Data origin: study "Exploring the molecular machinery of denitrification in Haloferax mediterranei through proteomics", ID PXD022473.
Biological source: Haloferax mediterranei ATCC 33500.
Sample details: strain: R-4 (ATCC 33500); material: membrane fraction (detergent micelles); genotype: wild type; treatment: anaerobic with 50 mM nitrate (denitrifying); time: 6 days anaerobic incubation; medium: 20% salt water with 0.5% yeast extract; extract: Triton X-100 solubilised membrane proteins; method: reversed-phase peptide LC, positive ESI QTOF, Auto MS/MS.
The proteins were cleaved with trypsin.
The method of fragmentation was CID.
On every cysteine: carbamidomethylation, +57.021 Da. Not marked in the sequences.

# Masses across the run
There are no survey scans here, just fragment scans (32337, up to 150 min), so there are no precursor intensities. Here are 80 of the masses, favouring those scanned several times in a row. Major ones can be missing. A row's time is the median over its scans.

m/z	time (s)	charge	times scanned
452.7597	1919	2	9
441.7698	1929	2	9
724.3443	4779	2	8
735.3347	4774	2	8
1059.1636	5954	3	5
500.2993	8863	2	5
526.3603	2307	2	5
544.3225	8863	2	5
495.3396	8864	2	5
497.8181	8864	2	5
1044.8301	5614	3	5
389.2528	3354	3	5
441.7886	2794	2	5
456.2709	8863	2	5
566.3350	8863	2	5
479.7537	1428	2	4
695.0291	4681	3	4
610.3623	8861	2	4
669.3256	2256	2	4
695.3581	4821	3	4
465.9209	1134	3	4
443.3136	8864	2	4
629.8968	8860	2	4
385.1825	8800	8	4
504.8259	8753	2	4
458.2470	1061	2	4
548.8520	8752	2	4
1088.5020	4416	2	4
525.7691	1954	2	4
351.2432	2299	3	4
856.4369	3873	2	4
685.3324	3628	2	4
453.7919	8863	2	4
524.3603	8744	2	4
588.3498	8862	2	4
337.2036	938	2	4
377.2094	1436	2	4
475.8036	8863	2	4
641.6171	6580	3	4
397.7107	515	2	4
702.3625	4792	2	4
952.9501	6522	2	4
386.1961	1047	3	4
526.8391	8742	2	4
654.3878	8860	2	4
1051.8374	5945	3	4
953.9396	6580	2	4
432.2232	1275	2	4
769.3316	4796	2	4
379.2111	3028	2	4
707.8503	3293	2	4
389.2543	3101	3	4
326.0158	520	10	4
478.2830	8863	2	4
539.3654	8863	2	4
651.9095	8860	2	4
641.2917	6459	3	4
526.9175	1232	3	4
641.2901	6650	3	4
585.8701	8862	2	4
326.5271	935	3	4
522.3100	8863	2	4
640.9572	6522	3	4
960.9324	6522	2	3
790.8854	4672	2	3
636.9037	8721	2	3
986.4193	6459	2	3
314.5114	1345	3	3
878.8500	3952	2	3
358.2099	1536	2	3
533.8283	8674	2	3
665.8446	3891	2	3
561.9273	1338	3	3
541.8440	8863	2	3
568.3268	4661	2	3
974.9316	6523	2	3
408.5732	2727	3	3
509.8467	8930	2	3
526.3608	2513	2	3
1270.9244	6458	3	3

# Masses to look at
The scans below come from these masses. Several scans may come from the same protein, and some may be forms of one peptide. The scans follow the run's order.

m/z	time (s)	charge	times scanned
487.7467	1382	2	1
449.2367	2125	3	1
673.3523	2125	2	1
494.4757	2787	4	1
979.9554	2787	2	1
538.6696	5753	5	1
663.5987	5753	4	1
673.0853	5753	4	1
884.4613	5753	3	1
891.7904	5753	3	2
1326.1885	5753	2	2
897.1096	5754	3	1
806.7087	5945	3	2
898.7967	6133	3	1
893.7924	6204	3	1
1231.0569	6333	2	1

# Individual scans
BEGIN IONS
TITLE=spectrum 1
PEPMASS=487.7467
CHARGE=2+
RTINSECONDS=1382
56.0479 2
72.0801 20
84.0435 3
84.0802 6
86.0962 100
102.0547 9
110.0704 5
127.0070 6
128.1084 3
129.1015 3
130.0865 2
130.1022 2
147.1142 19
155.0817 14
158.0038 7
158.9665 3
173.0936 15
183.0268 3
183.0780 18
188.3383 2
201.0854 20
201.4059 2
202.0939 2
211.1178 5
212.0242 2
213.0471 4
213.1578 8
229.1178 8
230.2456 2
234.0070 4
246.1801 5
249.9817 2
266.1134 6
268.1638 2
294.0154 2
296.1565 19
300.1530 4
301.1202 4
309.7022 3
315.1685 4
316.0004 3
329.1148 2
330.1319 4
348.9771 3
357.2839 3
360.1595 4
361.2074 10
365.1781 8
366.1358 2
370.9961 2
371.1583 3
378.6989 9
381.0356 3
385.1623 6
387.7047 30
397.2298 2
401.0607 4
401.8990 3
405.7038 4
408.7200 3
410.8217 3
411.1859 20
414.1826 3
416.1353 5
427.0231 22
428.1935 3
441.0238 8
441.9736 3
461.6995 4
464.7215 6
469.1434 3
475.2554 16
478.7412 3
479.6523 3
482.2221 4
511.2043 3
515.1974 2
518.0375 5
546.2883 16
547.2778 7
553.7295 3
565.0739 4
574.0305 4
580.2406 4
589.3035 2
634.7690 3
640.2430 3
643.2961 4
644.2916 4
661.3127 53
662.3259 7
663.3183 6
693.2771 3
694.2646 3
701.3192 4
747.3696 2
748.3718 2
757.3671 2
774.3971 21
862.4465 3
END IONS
Call: EALDANDVK
Conf.: 90%
Source protein: Extracellular solute-binding protein (rbsB-2, I3R826)
Interpreted peaks: [(72.0801, "V immonium"), (84.0435, "E-H2O immonium"), (84.0802, "K-NH3 immonium"), (86.0962, "L/I immonium"), (102.0547, "a1+"), (129.1015, "y1-H2O+"), (130.0865, "y1-NH3+"), (147.1142, "y1+"), (173.0936, "a2+"), (183.0780, "b2-H2O+"), (201.0854, "b2+"), (229.1178, "int(LD)"), (246.1801, "y2+"), (296.1565, "b3-H2O+"), (300.1530, "int(ALD)"), (361.2074, "y3+"), (378.6989, "y7-H2O++"), (387.7047, "y7++"), (411.1859, "b4-H2O+"), (475.2554, "y4+"), (478.7412, "precursor-H2O++"), (482.2221, "b5-H2O+"), (546.2883, "y5+"), (643.2961, "y6-H2O+"), (644.2916, "y6-NH3+"), (661.3127, "y6+"), (757.3671, "y7-NH3+"), (774.3971, "y7+")]

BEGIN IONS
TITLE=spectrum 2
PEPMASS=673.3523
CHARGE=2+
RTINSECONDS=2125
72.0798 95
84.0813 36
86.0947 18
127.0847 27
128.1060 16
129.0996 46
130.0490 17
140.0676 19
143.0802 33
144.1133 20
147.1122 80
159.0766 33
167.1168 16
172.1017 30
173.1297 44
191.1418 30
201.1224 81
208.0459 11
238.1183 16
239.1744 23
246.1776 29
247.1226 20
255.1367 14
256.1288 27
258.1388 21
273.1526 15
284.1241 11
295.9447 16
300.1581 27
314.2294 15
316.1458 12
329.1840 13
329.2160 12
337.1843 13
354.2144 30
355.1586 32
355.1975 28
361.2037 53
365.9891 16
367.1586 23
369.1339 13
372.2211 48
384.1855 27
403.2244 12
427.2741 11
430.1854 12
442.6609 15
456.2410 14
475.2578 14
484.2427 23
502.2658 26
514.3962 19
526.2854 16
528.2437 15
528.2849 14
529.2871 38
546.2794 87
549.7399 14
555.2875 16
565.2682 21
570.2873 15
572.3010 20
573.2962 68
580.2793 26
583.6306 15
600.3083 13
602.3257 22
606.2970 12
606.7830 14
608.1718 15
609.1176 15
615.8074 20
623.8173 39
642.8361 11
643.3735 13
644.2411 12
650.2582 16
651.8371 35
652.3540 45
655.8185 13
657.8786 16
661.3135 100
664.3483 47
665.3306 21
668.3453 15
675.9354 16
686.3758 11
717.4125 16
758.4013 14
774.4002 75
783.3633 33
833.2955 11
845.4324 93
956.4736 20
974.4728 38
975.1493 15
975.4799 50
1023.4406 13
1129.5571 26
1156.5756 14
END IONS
Compared with scan 1, this peptide measures about 371.21 Da heavier. Recurring here: that scan's y1+, y2+, y3+, y4+, y5+, y6+ and y7+. Shifted by that mass, divided by the ion's charge: scan 1's b2+ to 572.3010 (b5+ here), y7++ to 573.2962 (y10++ here).
Call: VTK[Carbamyl]EALDANDVK
Conf.: 90%
Source protein: Extracellular solute-binding protein (rbsB-2, I3R826)
Interpreted peaks: [(72.0798, "V immonium"), (84.0813, "K-NH3 immonium"), (86.0947, "L/I immonium"), (147.1122, "y1+"), (173.1297, "a2+"), (201.1224, "b2+"), (246.1776, "y2+"), (273.1526, "int(TK[Carbamyl])"), (354.2144, "b3-H2O+"), (355.1975, "b3-NH3+"), (361.2037, "y3+"), (372.2211, "b3+"), (475.2578, "y4+"), (484.2427, "b4-NH3+"), (528.2849, "y5-H2O+"), (546.2794, "y5+"), (555.2875, "b5-NH3+"), (572.3010, "b5+"), (573.2962, "y10++"), (600.3083, "b11++"), (623.8173, "y11++"), (661.3135, "y6+"), (664.3483, "precursor-H2O++"), (774.4002, "y7+"), (845.4324, "y8+"), (956.4736, "y9-H2O+"), (974.4728, "y9+")]

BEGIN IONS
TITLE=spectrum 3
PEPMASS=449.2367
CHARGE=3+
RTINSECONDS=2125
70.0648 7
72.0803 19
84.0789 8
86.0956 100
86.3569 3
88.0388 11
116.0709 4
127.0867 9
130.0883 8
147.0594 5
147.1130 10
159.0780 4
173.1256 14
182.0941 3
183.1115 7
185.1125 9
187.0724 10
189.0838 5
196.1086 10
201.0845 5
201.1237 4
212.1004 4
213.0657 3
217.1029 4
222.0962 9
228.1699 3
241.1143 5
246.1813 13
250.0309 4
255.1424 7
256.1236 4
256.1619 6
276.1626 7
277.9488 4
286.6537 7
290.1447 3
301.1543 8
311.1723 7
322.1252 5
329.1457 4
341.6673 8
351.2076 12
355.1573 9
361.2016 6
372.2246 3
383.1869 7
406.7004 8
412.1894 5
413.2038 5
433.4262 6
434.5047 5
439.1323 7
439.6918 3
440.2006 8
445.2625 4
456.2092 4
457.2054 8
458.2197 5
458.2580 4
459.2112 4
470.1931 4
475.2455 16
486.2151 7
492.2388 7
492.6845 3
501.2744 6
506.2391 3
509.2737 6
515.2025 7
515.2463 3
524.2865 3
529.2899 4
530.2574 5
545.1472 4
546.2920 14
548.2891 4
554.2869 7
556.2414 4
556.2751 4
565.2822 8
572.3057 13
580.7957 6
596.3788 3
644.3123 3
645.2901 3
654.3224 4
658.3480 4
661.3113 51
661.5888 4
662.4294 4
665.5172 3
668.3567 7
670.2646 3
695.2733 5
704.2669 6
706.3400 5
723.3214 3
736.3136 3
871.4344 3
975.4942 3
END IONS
The same neutral mass as scan 2, in a different charge state and at about the same time. Recurring here: scan 2's b3+, b5+, y1+, y2+, y3+, y4+, y5+ and y6+.
Call: VTK[Carbamyl]EALDANDVK
Conf.: 85%
Source protein: Extracellular solute-binding protein (rbsB-2, I3R826)
Interpreted peaks: [(72.0803, "V immonium"), (86.0956, "L/I immonium"), (88.0388, "D immonium"), (130.0883, "y1-NH3+"), (147.1130, "y1+"), (159.0780, "int(DA-CO)"), (173.1256, "a2+"), (183.1115, "b2-H2O+"), (187.0724, "int(DA)"), (201.1237, "b2+"), (228.1699, "y2-H2O+"), (246.1813, "y2+"), (286.6537, "b5++"), (329.1457, "int(NDV)"), (361.2016, "y3+"), (372.2246, "b3+"), (458.2197, "y4-NH3+"), (475.2455, "y4+"), (501.2744, "b4+"), (546.2920, "y5+"), (554.2869, "b5-H2O+"), (572.3057, "b5+"), (661.3113, "y6+"), (668.3567, "b6-NH3+")]

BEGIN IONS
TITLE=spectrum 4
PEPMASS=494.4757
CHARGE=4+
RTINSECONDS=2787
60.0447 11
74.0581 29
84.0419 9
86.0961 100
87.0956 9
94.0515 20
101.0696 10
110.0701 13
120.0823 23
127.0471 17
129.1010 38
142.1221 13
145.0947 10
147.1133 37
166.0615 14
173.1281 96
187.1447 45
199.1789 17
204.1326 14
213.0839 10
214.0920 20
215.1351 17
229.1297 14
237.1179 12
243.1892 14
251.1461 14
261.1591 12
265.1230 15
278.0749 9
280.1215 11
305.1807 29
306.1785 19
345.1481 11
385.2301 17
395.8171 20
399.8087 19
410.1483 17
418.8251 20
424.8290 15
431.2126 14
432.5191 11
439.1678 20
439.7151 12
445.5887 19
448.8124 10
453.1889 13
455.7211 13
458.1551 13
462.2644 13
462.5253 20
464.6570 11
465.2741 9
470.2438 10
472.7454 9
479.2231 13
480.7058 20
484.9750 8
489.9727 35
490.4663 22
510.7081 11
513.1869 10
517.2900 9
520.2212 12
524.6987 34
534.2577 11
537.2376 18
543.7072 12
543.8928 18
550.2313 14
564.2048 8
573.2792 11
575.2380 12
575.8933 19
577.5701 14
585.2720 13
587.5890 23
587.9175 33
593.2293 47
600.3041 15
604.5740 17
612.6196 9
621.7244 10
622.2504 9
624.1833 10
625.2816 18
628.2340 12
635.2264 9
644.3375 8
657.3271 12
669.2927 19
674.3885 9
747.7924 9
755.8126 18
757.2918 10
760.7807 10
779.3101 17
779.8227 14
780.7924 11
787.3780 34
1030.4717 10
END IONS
Call: TLIHGEDDEHSLDGITGK with a potassium ion in place of a proton (+37.956 Da); the site is not settled
Conf.: 90%
Source protein: Extracellular solute-binding protein (rbsB-2, I3R826)
Interpreted peaks: [(60.0447, "S immonium"), (74.0581, "y1++"), (86.0961, "L/I immonium"), (110.0701, "H immonium"), (129.1010, "y1-H2O+"), (147.1133, "y1+"), (187.1447, "a2+"), (204.1326, "y2+"), (215.1351, "b2+"), (305.1807, "y3+"), (345.1481, "b6++"), (395.8171, "b10+++"), (424.8290, "b11+++"), (462.5253, "b12+++"), (465.2741, "b4+"), (489.9727, "precursor-H2O++++"), (524.6987, "b9++"), (573.2792, "y6-NH3+"), (587.5890, "y16+++"), (593.2293, "b10++"), (625.2816, "y17+++"), (755.8126, "y14++"), (779.3101, "b14++")]

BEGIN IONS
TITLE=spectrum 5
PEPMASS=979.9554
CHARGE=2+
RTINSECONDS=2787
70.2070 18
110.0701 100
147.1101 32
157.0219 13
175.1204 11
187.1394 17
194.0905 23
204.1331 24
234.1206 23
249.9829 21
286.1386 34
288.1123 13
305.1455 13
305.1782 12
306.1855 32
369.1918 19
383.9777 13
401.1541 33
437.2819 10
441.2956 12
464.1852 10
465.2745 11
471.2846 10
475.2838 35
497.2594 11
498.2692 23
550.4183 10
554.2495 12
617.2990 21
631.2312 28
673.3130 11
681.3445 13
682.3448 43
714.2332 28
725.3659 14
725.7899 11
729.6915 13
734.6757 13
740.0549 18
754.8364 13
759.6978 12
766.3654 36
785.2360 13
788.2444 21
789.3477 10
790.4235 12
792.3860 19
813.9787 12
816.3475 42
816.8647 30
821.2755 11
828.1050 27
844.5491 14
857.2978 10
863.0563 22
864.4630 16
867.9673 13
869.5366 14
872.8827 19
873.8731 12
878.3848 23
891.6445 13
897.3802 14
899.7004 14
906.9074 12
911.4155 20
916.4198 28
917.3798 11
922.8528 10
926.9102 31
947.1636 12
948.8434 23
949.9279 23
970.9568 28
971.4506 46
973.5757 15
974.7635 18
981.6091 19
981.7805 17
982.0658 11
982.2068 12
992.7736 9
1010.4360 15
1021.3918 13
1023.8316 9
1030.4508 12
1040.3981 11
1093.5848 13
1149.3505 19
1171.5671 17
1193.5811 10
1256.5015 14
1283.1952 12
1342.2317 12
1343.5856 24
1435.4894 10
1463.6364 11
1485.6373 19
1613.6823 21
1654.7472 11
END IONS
Call: no peptide assigned

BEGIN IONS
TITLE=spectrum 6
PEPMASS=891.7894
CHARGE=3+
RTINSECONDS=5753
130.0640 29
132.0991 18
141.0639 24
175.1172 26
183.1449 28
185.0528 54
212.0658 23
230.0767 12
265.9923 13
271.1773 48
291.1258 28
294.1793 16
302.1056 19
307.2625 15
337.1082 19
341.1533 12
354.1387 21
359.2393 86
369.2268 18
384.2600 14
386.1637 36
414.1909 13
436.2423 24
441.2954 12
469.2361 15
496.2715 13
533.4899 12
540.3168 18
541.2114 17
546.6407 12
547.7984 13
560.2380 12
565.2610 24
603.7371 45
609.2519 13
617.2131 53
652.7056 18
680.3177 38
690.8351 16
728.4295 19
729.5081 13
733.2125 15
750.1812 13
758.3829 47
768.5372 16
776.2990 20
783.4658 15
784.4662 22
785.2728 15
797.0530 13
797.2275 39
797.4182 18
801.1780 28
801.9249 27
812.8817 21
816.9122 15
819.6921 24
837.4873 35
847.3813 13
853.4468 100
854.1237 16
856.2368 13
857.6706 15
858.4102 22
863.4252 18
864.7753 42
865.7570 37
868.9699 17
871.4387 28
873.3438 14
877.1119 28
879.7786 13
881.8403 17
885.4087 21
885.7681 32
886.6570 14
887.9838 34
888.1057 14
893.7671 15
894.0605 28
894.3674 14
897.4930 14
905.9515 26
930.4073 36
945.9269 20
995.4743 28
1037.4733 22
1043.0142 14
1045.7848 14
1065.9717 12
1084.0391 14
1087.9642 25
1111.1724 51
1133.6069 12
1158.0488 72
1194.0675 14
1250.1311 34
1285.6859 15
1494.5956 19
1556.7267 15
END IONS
Call: none found

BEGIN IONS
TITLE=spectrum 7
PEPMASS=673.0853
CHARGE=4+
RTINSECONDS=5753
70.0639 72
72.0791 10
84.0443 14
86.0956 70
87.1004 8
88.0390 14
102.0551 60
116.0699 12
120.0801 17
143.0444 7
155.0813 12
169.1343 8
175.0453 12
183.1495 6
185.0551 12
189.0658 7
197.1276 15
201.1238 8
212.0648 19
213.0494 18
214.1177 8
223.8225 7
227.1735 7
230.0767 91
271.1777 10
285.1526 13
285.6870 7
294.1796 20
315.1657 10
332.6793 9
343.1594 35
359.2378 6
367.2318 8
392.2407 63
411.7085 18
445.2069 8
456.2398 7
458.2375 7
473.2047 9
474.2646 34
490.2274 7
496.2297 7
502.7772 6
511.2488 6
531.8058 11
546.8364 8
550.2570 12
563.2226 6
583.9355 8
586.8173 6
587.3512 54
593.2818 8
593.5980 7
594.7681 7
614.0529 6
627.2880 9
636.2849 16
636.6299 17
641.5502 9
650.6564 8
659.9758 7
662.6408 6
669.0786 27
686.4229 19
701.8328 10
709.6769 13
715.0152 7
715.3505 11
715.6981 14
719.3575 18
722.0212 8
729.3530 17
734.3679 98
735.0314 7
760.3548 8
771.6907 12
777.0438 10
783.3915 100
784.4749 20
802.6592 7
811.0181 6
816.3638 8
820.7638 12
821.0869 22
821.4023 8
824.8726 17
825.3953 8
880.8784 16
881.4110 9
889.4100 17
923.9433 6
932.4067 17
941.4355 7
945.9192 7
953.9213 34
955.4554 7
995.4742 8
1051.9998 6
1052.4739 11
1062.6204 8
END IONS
Call: DNLFGPVGDRPITVEEEPVLDAIR and a calcium ion in place of two protons (+37.947 Da), position not fixed by the fragments
Conf.: 90%
Source protein: Extracellular solute-binding protein (rbsB-2, I3R826)
Interpreted peaks: [(70.0639, "P immonium"), (72.0791, "V immonium"), (84.0443, "E-H2O immonium"), (86.0956, "L/I immonium"), (87.1004, "L/I immonium M+1"), (88.0390, "a1+"), (102.0551, "E immonium"), (120.0801, "F immonium"), (155.0813, "int(GP)"), (169.1343, "int(PV-CO)"), (197.1276, "int(PV)"), (201.1238, "int(TV)"), (212.0648, "b2-H2O+"), (213.0494, "b2-NH3+"), (230.0767, "b2+"), (271.1777, "y2-NH3+"), (294.1796, "y5++"), (315.1657, "a3+"), (343.1594, "b3+"), (359.2378, "y3+"), (392.2407, "y7++"), (473.2047, "b4-NH3+"), (474.2646, "y4+"), (490.2274, "b4+"), (563.2226, "int(PVGD[Cation:Ca]R)"), (587.3512, "y5+"), (594.7681, "b11-H2O++"), (627.2880, "b6-NH3+"), (686.4229, "y6+"), (701.8328, "b13-H2O++"), (715.0152, "y19+++"), (715.3505, "y19+++ M+1"), (760.3548, "b14++"), (816.3638, "b15-NH3++"), (820.7638, "y22+++"), (824.8726, "b15++"), (880.8784, "b16-NH3++"), (889.4100, "b16++"), (953.9213, "b17++"), (1051.9998, "b19++")]

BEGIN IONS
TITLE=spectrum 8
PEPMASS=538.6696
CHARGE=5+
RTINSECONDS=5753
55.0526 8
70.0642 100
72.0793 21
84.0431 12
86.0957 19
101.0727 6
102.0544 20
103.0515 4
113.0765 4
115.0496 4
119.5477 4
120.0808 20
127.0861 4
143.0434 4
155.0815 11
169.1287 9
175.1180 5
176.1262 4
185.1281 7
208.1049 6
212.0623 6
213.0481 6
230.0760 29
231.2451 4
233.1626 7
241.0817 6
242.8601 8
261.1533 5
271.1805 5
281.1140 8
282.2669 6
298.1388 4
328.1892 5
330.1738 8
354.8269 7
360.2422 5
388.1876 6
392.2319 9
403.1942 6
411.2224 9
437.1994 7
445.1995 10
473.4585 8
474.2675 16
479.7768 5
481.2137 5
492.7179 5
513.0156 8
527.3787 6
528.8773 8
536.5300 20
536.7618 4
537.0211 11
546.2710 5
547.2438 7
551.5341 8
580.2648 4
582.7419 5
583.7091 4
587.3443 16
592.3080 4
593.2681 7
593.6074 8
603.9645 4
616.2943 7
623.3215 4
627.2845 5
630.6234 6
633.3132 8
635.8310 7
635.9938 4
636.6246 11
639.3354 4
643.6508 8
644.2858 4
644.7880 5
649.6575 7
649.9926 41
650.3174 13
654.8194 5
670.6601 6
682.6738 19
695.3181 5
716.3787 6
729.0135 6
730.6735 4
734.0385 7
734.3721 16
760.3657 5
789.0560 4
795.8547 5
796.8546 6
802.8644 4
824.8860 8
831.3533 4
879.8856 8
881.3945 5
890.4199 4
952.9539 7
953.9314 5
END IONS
Call: DNLFGPVGDRPITVEEEPVLDAIR, carrying a calcium ion in place of two protons (+37.947 Da) at an undetermined site
Conf.: 40%
Source protein: Extracellular solute-binding protein (rbsB-2, I3R826), if the peptide is right
Interpreted peaks: [(70.0642, "P immonium"), (72.0793, "V immonium"), (84.0431, "E-H2O immonium"), (86.0957, "L/I immonium"), (102.0544, "E immonium"), (120.0808, "F immonium"), (175.1180, "y1+"), (213.0481, "b2-NH3+"), (230.0760, "b2+"), (271.1805, "y2-NH3+"), (328.1892, "int(VLD)"), (474.2675, "y4+"), (547.2438, "b5+"), (587.3443, "y5+"), (627.2845, "b6-NH3+"), (649.6575, "y17+++"), (682.6738, "y18+++"), (734.0385, "y20+++"), (734.3721, "y20+++ M+1"), (760.3657, "b14++"), (824.8860, "b15++"), (953.9314, "b17++")]

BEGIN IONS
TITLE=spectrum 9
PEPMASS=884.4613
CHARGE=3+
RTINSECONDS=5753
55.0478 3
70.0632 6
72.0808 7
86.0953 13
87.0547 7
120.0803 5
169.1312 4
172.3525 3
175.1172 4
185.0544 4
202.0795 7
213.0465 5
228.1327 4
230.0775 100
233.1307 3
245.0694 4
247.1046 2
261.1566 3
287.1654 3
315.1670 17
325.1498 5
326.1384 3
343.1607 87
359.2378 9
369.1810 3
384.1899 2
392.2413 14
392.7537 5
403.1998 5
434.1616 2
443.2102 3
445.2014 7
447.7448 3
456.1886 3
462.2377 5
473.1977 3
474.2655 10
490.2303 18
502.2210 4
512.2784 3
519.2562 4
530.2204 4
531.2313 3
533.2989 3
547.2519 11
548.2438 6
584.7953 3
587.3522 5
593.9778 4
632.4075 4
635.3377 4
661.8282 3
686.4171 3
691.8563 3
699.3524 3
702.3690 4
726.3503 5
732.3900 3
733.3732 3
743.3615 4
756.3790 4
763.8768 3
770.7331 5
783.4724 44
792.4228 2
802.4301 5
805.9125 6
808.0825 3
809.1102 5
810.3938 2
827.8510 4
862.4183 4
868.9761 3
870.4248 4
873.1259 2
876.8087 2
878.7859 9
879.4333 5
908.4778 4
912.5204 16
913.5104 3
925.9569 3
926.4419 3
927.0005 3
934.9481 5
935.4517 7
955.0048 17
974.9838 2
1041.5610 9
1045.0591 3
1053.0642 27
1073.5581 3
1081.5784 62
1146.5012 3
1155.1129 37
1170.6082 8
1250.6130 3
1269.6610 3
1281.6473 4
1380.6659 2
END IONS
Compared with scan 7, this peptide measures about 37.95 Da lighter. Recurring here: that scan's b2+, b3+, b4+, y3+, y4+, y5+, y6+ and y7++. Shifted by that mass, divided by the ion's charge: scan 7's b15++ to 805.9125, b16++ to 870.4248, b17++ to 934.9481.
Call: DNLFGPVGDRPITVEEEPVLDAIR
Conf.: 99%
Source protein: Extracellular solute-binding protein (rbsB-2, I3R826)
Interpreted peaks: [(70.0632, "P immonium"), (72.0808, "V immonium"), (86.0953, "L/I immonium"), (87.0547, "N immonium"), (120.0803, "F immonium"), (175.1172, "y1+"), (202.0795, "a2+"), (213.0465, "b2-NH3+"), (228.1327, "int(NL)"), (230.0775, "b2+"), (315.1670, "a3+"), (325.1498, "b3-H2O+"), (326.1384, "b3-NH3+"), (343.1607, "b3+"), (359.2378, "y3+"), (392.2413, "y7++"), (462.2377, "a4+"), (473.1977, "b4-NH3+"), (474.2655, "y4+"), (490.2303, "b4+"), (512.2784, "y9-H2O++"), (519.2562, "a5+"), (530.2204, "b5-NH3+"), (547.2519, "b5+"), (584.7953, "b11++"), (587.3522, "y5+"), (635.3377, "y11++"), (686.4171, "y6+"), (691.8563, "b13++"), (726.3503, "b7-NH3+"), (732.3900, "b14-H2O++"), (743.3615, "b7+"), (783.4724, "y7+"), (805.9125, "b15++"), (868.9761, "y15++"), (870.4248, "b16++"), (878.7859, "precursor-NH3+++"), (912.5204, "y8+"), (925.9569, "b17-H2O++"), (926.4419, "b17-NH3++"), (934.9481, "b17++"), (935.4517, "b17++ M+1"), (955.0048, "y17++"), (974.9838, "b18-NH3++"), (1041.5610, "y9+"), (1053.0642, "y19++"), (1081.5784, "y20++"), (1155.1129, "y21++"), (1170.6082, "y10+"), (1269.6610, "y11+"), (1281.6473, "b12+")]

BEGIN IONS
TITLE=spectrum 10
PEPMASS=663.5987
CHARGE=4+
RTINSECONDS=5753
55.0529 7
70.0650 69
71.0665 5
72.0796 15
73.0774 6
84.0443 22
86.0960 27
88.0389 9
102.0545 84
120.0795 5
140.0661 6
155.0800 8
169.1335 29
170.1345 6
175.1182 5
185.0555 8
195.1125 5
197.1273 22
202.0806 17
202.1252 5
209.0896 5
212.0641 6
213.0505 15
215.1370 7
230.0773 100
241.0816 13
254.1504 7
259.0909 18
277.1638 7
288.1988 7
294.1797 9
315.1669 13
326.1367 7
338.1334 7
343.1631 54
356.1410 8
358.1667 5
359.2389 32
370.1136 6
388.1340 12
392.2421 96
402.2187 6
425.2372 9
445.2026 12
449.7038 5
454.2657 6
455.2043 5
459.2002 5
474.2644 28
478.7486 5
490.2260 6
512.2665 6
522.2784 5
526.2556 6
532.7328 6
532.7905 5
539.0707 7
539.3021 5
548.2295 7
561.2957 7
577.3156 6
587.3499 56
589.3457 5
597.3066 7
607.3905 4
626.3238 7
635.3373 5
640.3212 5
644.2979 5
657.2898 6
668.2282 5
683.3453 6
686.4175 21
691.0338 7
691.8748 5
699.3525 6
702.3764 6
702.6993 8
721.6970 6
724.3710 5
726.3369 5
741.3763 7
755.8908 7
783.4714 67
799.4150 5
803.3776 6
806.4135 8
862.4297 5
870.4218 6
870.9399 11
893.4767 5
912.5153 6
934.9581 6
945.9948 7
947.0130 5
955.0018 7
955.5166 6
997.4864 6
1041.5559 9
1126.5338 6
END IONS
Same neutral mass as scan 9, in a different charge state and at about the same time. Recurring here: that scan's y5+, y6+, y7+, y7++, y8+, y9+, y11++ and y17++.
Call: DNLFGPVGDRPITVEEEPVLDAIR
Conf.: 99%
Source protein: Extracellular solute-binding protein (rbsB-2, I3R826)
Interpreted peaks: [(70.0650, "P immonium"), (72.0796, "V immonium"), (84.0443, "E-H2O immonium"), (86.0960, "L/I immonium"), (88.0389, "a1+"), (102.0545, "E immonium"), (120.0795, "F immonium"), (155.0800, "int(GP)"), (169.1335, "int(PV-CO)"), (175.1182, "y1+"), (197.1273, "int(PV)"), (202.0806, "a2+"), (212.0641, "b2-H2O+"), (213.0505, "b2-NH3+"), (215.1370, "int(IT)"), (230.0773, "b2+"), (241.0816, "int(EE-H2O)"), (254.1504, "int(GPV)"), (259.0909, "int(EE)"), (288.1988, "y2+"), (294.1797, "y5++"), (315.1669, "a3+"), (326.1367, "b3-NH3+"), (343.1631, "b3+"), (359.2389, "y3+"), (388.1340, "int(EEE)"), (392.2421, "y7++"), (425.2372, "int(PVLD)"), (474.2644, "y4+"), (490.2260, "b4+"), (587.3499, "y5+"), (626.3238, "y11-H2O++"), (635.3373, "y11++"), (644.2979, "b6+"), (683.3453, "b13-NH3++"), (686.4175, "y6+"), (702.3764, "y19+++"), (726.3369, "b7-NH3+"), (741.3763, "b14++"), (783.4714, "y7+"), (870.4218, "b16++"), (912.5153, "y8+"), (934.9581, "b17++"), (945.9948, "y17-H2O++"), (955.0018, "y17++"), (1041.5559, "y9+")]

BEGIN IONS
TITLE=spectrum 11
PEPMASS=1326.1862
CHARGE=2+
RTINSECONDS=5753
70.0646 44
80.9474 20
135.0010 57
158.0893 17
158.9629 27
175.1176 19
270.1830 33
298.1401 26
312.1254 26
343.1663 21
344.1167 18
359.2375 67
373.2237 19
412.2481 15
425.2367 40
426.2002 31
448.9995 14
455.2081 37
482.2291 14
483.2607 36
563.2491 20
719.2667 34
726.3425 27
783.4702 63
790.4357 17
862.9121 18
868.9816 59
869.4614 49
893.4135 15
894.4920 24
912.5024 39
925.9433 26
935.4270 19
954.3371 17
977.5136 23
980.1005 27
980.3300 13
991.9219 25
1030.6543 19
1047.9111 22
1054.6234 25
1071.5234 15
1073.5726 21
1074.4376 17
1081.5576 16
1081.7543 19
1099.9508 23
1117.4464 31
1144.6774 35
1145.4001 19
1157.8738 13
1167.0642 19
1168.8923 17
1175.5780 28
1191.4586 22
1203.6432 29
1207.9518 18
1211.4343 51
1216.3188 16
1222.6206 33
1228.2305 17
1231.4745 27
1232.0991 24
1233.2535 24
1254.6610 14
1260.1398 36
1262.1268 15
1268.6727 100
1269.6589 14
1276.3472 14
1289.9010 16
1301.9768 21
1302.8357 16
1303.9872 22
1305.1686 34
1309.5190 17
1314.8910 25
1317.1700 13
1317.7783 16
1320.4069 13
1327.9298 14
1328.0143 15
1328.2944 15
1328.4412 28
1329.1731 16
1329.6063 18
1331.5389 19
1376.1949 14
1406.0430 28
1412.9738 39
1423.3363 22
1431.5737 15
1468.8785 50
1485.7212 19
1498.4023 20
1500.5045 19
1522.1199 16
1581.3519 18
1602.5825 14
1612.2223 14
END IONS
The same neutral mass as scan 9, in a different charge state and at about the same time. Recurring here: scan 9's b3+, y1+, y3+, y7+, y8+, y11+, y15++ and y20++.
Call: DNLFGPVGDRPITVEEEPVLDAIR
Conf.: 90%
Source protein: Extracellular solute-binding protein (rbsB-2, I3R826)
Interpreted peaks: [(70.0646, "P immonium"), (158.0893, "y1-NH3+"), (175.1176, "y1+"), (343.1663, "b3+"), (359.2375, "y3+"), (425.2367, "int(PVLD)"), (455.2081, "int(EEPV)"), (726.3425, "b7-NH3+"), (783.4702, "y7+"), (868.9816, "y15++"), (894.4920, "y8-H2O+"), (912.5024, "y8+"), (925.9433, "b17-H2O++"), (1071.5234, "b10+"), (1081.5576, "y20++"), (1260.1398, "y23-NH3++"), (1268.6727, "y23++"), (1269.6589, "y11+"), (1317.1700, "precursor-H2O++")]

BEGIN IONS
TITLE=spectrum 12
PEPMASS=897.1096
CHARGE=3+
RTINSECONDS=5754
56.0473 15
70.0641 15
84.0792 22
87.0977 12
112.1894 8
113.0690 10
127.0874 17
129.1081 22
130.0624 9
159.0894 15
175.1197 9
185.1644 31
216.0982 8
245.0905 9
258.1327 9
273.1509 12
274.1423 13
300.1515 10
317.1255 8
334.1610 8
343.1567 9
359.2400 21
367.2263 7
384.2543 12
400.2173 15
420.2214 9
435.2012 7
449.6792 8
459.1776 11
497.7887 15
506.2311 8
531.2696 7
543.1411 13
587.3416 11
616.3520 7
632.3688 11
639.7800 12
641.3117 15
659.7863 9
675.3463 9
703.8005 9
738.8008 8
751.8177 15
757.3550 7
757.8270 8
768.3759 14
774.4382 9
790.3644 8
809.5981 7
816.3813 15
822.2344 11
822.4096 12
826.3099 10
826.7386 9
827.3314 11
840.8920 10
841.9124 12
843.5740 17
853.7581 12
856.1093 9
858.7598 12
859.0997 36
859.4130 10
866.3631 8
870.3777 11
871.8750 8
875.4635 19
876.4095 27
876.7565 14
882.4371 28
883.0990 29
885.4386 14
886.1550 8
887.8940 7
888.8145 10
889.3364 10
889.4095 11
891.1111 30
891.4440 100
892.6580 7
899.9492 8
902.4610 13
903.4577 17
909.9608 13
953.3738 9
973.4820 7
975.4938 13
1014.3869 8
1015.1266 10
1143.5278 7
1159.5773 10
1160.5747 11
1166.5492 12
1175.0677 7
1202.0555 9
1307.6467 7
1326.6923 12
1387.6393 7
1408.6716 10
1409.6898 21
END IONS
Call: unassigned

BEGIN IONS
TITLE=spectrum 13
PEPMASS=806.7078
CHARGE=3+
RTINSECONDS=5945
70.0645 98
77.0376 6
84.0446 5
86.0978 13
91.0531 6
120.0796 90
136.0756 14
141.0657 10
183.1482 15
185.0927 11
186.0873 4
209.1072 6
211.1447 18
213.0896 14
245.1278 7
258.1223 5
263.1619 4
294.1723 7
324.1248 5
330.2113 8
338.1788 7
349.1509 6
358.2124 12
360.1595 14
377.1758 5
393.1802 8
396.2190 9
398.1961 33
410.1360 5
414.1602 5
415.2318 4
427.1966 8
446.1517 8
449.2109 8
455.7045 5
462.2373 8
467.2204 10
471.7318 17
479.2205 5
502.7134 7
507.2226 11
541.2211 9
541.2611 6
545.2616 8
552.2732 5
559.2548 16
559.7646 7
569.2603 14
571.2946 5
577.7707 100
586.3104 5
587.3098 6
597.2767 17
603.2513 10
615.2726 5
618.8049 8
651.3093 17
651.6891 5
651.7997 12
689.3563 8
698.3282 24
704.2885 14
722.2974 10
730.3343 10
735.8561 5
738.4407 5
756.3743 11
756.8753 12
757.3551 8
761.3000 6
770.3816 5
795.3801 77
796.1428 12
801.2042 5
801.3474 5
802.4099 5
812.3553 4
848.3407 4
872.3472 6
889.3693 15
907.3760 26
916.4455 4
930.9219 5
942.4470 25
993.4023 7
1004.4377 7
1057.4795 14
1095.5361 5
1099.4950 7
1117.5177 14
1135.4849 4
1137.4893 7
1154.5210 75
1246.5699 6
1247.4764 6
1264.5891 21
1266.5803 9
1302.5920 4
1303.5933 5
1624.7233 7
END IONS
Call: GTDGDLYGQPLFPDFPTMQYR
Conf.: 99%
Source protein: Extracellular solute-binding protein (rbsB-2, I3R826)
Interpreted peaks: [(70.0645, "P immonium"), (84.0446, "Q-NH3 immonium"), (86.0978, "L/I immonium"), (120.0796, "F immonium"), (136.0756, "Y immonium"), (141.0657, "b2-H2O+"), (183.1482, "int(PL-CO)"), (186.0873, "int(GQ)"), (211.1447, "int(PL)"), (245.1278, "int(FP)"), (338.1788, "y2+"), (349.1509, "int(YGQ)"), (358.2124, "int(PLF)"), (398.1961, "y6++"), (446.1517, "b5+"), (449.2109, "y3-NH3+"), (462.2373, "int(LYGQ)"), (471.7318, "y7++"), (507.2226, "int(FPDF)"), (541.2211, "b6-H2O+"), (569.2603, "y9-NH3++"), (577.7707, "y9++"), (597.2767, "y4+"), (651.3093, "y10++"), (698.3282, "y5+"), (704.2885, "b7-H2O+"), (722.2974, "b7+"), (756.3743, "y12++"), (756.8753, "y12++ M+1"), (761.3000, "b8-H2O+"), (795.3801, "y6+"), (889.3693, "b9-H2O+"), (907.3760, "b9+"), (942.4470, "y7+"), (1004.4377, "b10+"), (1057.4795, "y8+"), (1099.4950, "b11-H2O+"), (1117.5177, "b11+"), (1137.4893, "y9-NH3+"), (1154.5210, "y9+"), (1246.5699, "b12-H2O+"), (1264.5891, "b12+")]

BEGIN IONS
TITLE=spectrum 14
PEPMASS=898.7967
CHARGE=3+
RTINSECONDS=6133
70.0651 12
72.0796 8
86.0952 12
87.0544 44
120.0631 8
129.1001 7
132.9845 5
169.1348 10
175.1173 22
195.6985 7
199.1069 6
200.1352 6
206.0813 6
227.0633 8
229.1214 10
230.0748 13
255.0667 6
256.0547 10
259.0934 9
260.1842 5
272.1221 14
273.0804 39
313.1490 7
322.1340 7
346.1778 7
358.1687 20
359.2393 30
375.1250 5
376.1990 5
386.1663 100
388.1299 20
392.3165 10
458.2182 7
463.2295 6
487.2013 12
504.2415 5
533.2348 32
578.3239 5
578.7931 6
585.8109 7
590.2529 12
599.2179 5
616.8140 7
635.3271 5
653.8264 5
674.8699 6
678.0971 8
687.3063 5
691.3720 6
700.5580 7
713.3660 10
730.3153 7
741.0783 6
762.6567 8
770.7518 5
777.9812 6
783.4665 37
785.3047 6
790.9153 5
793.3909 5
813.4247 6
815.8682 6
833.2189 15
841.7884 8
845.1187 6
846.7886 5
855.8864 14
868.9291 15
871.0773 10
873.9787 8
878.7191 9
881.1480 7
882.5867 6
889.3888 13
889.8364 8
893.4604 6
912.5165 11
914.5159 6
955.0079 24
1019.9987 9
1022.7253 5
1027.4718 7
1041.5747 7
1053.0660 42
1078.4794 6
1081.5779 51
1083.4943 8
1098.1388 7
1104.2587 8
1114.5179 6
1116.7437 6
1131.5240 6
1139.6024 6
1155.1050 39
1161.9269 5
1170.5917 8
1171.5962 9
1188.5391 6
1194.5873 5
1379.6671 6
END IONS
Compared with scan 10, the neutral mass is about 43.00 Da heavier. The peaks in common include scan 10's y1+, y3+, y7+, y8+, y9+, y11++ and y17++. Moved by the same mass: that scan's b2+ to 273.0804, b3+ to 386.1663, b4+ to 533.2348, b6+ to 687.3063.
Call: [Carbamyl]-DNLFGPVGDRPITVEEEPVLDAIR
Conf.: 85%
Source protein: Extracellular solute-binding protein (rbsB-2, I3R826)
Interpreted peaks: [(70.0651, "P immonium"), (72.0796, "V immonium"), (86.0952, "L/I immonium"), (87.0544, "N immonium"), (175.1173, "y1+"), (229.1214, "y4-NH3++"), (256.0547, "b2-NH3+"), (259.0934, "int(EE)"), (272.1221, "int(VGD)"), (273.0804, "b2+"), (358.1687, "a3+"), (359.2393, "y3+"), (386.1663, "b3+"), (487.2013, "int(VEEE)"), (533.2348, "b4+"), (585.8109, "y10++"), (590.2529, "b5+"), (635.3271, "y11++"), (653.8264, "b12-H2O++"), (687.3063, "b6+"), (713.3660, "b13++"), (783.4665, "y7+"), (790.9153, "y14++"), (912.5165, "y8+"), (955.0079, "y17++"), (1041.5747, "y9+"), (1053.0660, "y19++"), (1081.5779, "y20++"), (1114.5179, "b10+"), (1155.1050, "y21++"), (1170.5917, "y10+"), (1171.5962, "y10+ M+1")]

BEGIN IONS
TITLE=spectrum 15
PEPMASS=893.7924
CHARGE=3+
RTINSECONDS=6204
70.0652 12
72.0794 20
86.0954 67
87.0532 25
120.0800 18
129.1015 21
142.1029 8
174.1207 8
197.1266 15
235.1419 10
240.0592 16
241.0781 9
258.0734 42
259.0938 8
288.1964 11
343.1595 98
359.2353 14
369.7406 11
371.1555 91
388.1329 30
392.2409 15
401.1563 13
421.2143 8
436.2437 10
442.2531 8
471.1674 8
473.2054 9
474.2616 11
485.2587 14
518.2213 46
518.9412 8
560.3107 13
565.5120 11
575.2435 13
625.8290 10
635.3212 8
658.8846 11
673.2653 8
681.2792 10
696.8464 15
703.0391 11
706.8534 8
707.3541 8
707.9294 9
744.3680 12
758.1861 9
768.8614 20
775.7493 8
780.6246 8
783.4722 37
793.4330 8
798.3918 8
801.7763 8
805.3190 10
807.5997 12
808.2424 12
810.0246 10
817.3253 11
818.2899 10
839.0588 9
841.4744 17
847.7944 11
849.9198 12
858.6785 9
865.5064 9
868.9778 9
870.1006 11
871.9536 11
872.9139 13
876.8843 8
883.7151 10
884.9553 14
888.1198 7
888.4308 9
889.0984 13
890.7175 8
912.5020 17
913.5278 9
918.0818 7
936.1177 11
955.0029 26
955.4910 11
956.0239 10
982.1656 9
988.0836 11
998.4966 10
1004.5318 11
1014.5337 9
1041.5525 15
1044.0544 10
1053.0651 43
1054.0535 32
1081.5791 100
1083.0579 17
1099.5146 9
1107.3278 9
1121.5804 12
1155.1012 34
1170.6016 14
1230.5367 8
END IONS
Compared with scan 10, the neutral mass is about 27.99 Da heavier. Recurring here: scan 10's y3+, y4+, y7+, y7++, y8+, y9+ and y17++. Shifted by that mass: scan 10's b2+ to 258.0734, b3+ to 371.1555, b4+ to 518.2213.
Call: [Formyl]-DNLFGPVGDRPITVEEEPVLDAIR
Conf.: 90%
Source protein: Extracellular solute-binding protein (rbsB-2, I3R826)
Interpreted peaks: [(70.0652, "P immonium"), (72.0794, "V immonium"), (86.0954, "L/I immonium"), (120.0800, "F immonium"), (197.1266, "int(PV)"), (240.0592, "b2-H2O+"), (258.0734, "b2+"), (259.0938, "int(EE)"), (343.1595, "a3+"), (359.2353, "y3+"), (371.1555, "b3+"), (388.1329, "int(EEE)"), (392.2409, "y7++"), (474.2616, "y4+"), (518.2213, "b4+"), (575.2435, "b5+"), (696.8464, "b13-H2O++"), (783.4722, "y7+"), (868.9778, "y15++"), (888.1198, "precursor-NH3+++"), (912.5020, "y8+"), (955.0029, "y17++"), (1004.5318, "y18++"), (1041.5525, "y9+"), (1044.0544, "y19-H2O++"), (1053.0651, "y19++"), (1081.5791, "y20++"), (1099.5146, "b10+"), (1155.1012, "y21++"), (1170.6016, "y10+")]

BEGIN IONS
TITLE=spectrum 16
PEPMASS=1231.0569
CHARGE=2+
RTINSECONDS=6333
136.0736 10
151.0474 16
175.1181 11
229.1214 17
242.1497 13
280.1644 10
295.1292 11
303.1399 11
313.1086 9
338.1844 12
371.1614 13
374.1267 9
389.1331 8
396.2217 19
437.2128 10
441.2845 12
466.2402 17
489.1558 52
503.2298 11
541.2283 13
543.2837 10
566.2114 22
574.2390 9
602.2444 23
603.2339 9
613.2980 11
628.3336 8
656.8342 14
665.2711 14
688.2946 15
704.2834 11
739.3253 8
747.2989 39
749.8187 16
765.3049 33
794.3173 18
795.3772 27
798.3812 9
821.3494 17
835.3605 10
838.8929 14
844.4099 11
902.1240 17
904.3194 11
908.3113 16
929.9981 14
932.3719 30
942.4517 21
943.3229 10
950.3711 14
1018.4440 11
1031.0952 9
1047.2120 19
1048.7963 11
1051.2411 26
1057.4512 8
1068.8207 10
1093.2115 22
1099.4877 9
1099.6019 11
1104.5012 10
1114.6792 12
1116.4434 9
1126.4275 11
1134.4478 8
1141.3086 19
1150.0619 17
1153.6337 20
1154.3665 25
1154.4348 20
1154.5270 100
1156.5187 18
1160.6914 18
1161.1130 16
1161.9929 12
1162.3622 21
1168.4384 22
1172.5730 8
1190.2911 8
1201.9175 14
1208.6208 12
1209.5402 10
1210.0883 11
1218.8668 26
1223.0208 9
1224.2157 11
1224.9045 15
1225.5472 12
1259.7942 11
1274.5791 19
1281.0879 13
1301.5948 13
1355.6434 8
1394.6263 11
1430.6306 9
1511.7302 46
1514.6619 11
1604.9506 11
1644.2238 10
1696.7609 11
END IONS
Against scan 13, this peptide measures about 43.00 Da heavier. The peaks in common include scan 13's y2+, y6+, y7+ and y9+. Shifted by that mass: scan 13's b5+ to 489.1558, b7+ to 765.3049, b9+ to 950.3711.
Call: [Carbamyl]-GTDGDLYGQPLFPDFPTMQYR
Conf.: 90%
Source protein: Extracellular solute-binding protein (rbsB-2, I3R826)
Interpreted peaks: [(136.0736, "Y immonium"), (175.1181, "y1+"), (338.1844, "y2+"), (374.1267, "b4+"), (396.2217, "int(GQPL)"), (466.2402, "y3+"), (489.1558, "b5+"), (602.2444, "b6+"), (747.2989, "b7-H2O+"), (765.3049, "b7+"), (795.3772, "y6+"), (932.3719, "b9-H2O+"), (942.4517, "y7+"), (950.3711, "b9+"), (1154.5270, "y9+"), (1301.5948, "y10+"), (1511.7302, "y12+")]

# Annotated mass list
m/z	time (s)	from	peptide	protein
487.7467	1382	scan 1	EALDANDVK	rbsB-2
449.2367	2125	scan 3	VTK[Carbamyl]EALDANDVK	rbsB-2
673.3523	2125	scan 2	VTK[Carbamyl]EALDANDVK	rbsB-2
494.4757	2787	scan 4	TLIHGEDDEHSLDGITGK plus a potassium ion in place of a proton (+37.956 Da), site not determined	rbsB-2
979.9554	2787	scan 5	unlabelled	-
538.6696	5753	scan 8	DNLFGPVGDRPITVEEEPVLDAIR + a calcium ion in place of two protons (+37.947 Da) (site open) (only a guess)	rbsB-2, if the peptide is right
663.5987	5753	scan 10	DNLFGPVGDRPITVEEEPVLDAIR	rbsB-2
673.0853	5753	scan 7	DNLFGPVGDRPITVEEEPVLDAIR, carrying a calcium ion in place of two protons (+37.947 Da) at an undetermined site	rbsB-2
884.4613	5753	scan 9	DNLFGPVGDRPITVEEEPVLDAIR	rbsB-2
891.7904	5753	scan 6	unlabelled	-
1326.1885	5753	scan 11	DNLFGPVGDRPITVEEEPVLDAIR	rbsB-2
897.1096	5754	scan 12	unlabelled	-
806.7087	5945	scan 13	GTDGDLYGQPLFPDFPTMQYR	rbsB-2
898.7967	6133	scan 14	[Carbamyl]-DNLFGPVGDRPITVEEEPVLDAIR	rbsB-2
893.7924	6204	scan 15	[Formyl]-DNLFGPVGDRPITVEEEPVLDAIR	rbsB-2
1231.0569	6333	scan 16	[Carbamyl]-GTDGDLYGQPLFPDFPTMQYR	rbsB-2

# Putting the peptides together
- Scans 1, 2, 3, 4, 7, 9, 10, 11, 13, 14, 15 and 16: 5 peptides of Extracellular solute-binding protein (rbsB-2, I3R826). These scans cover residues 171-191, 221-232, 266-289 and 293-310 of its 511 residues. Scan 8 may belong here too.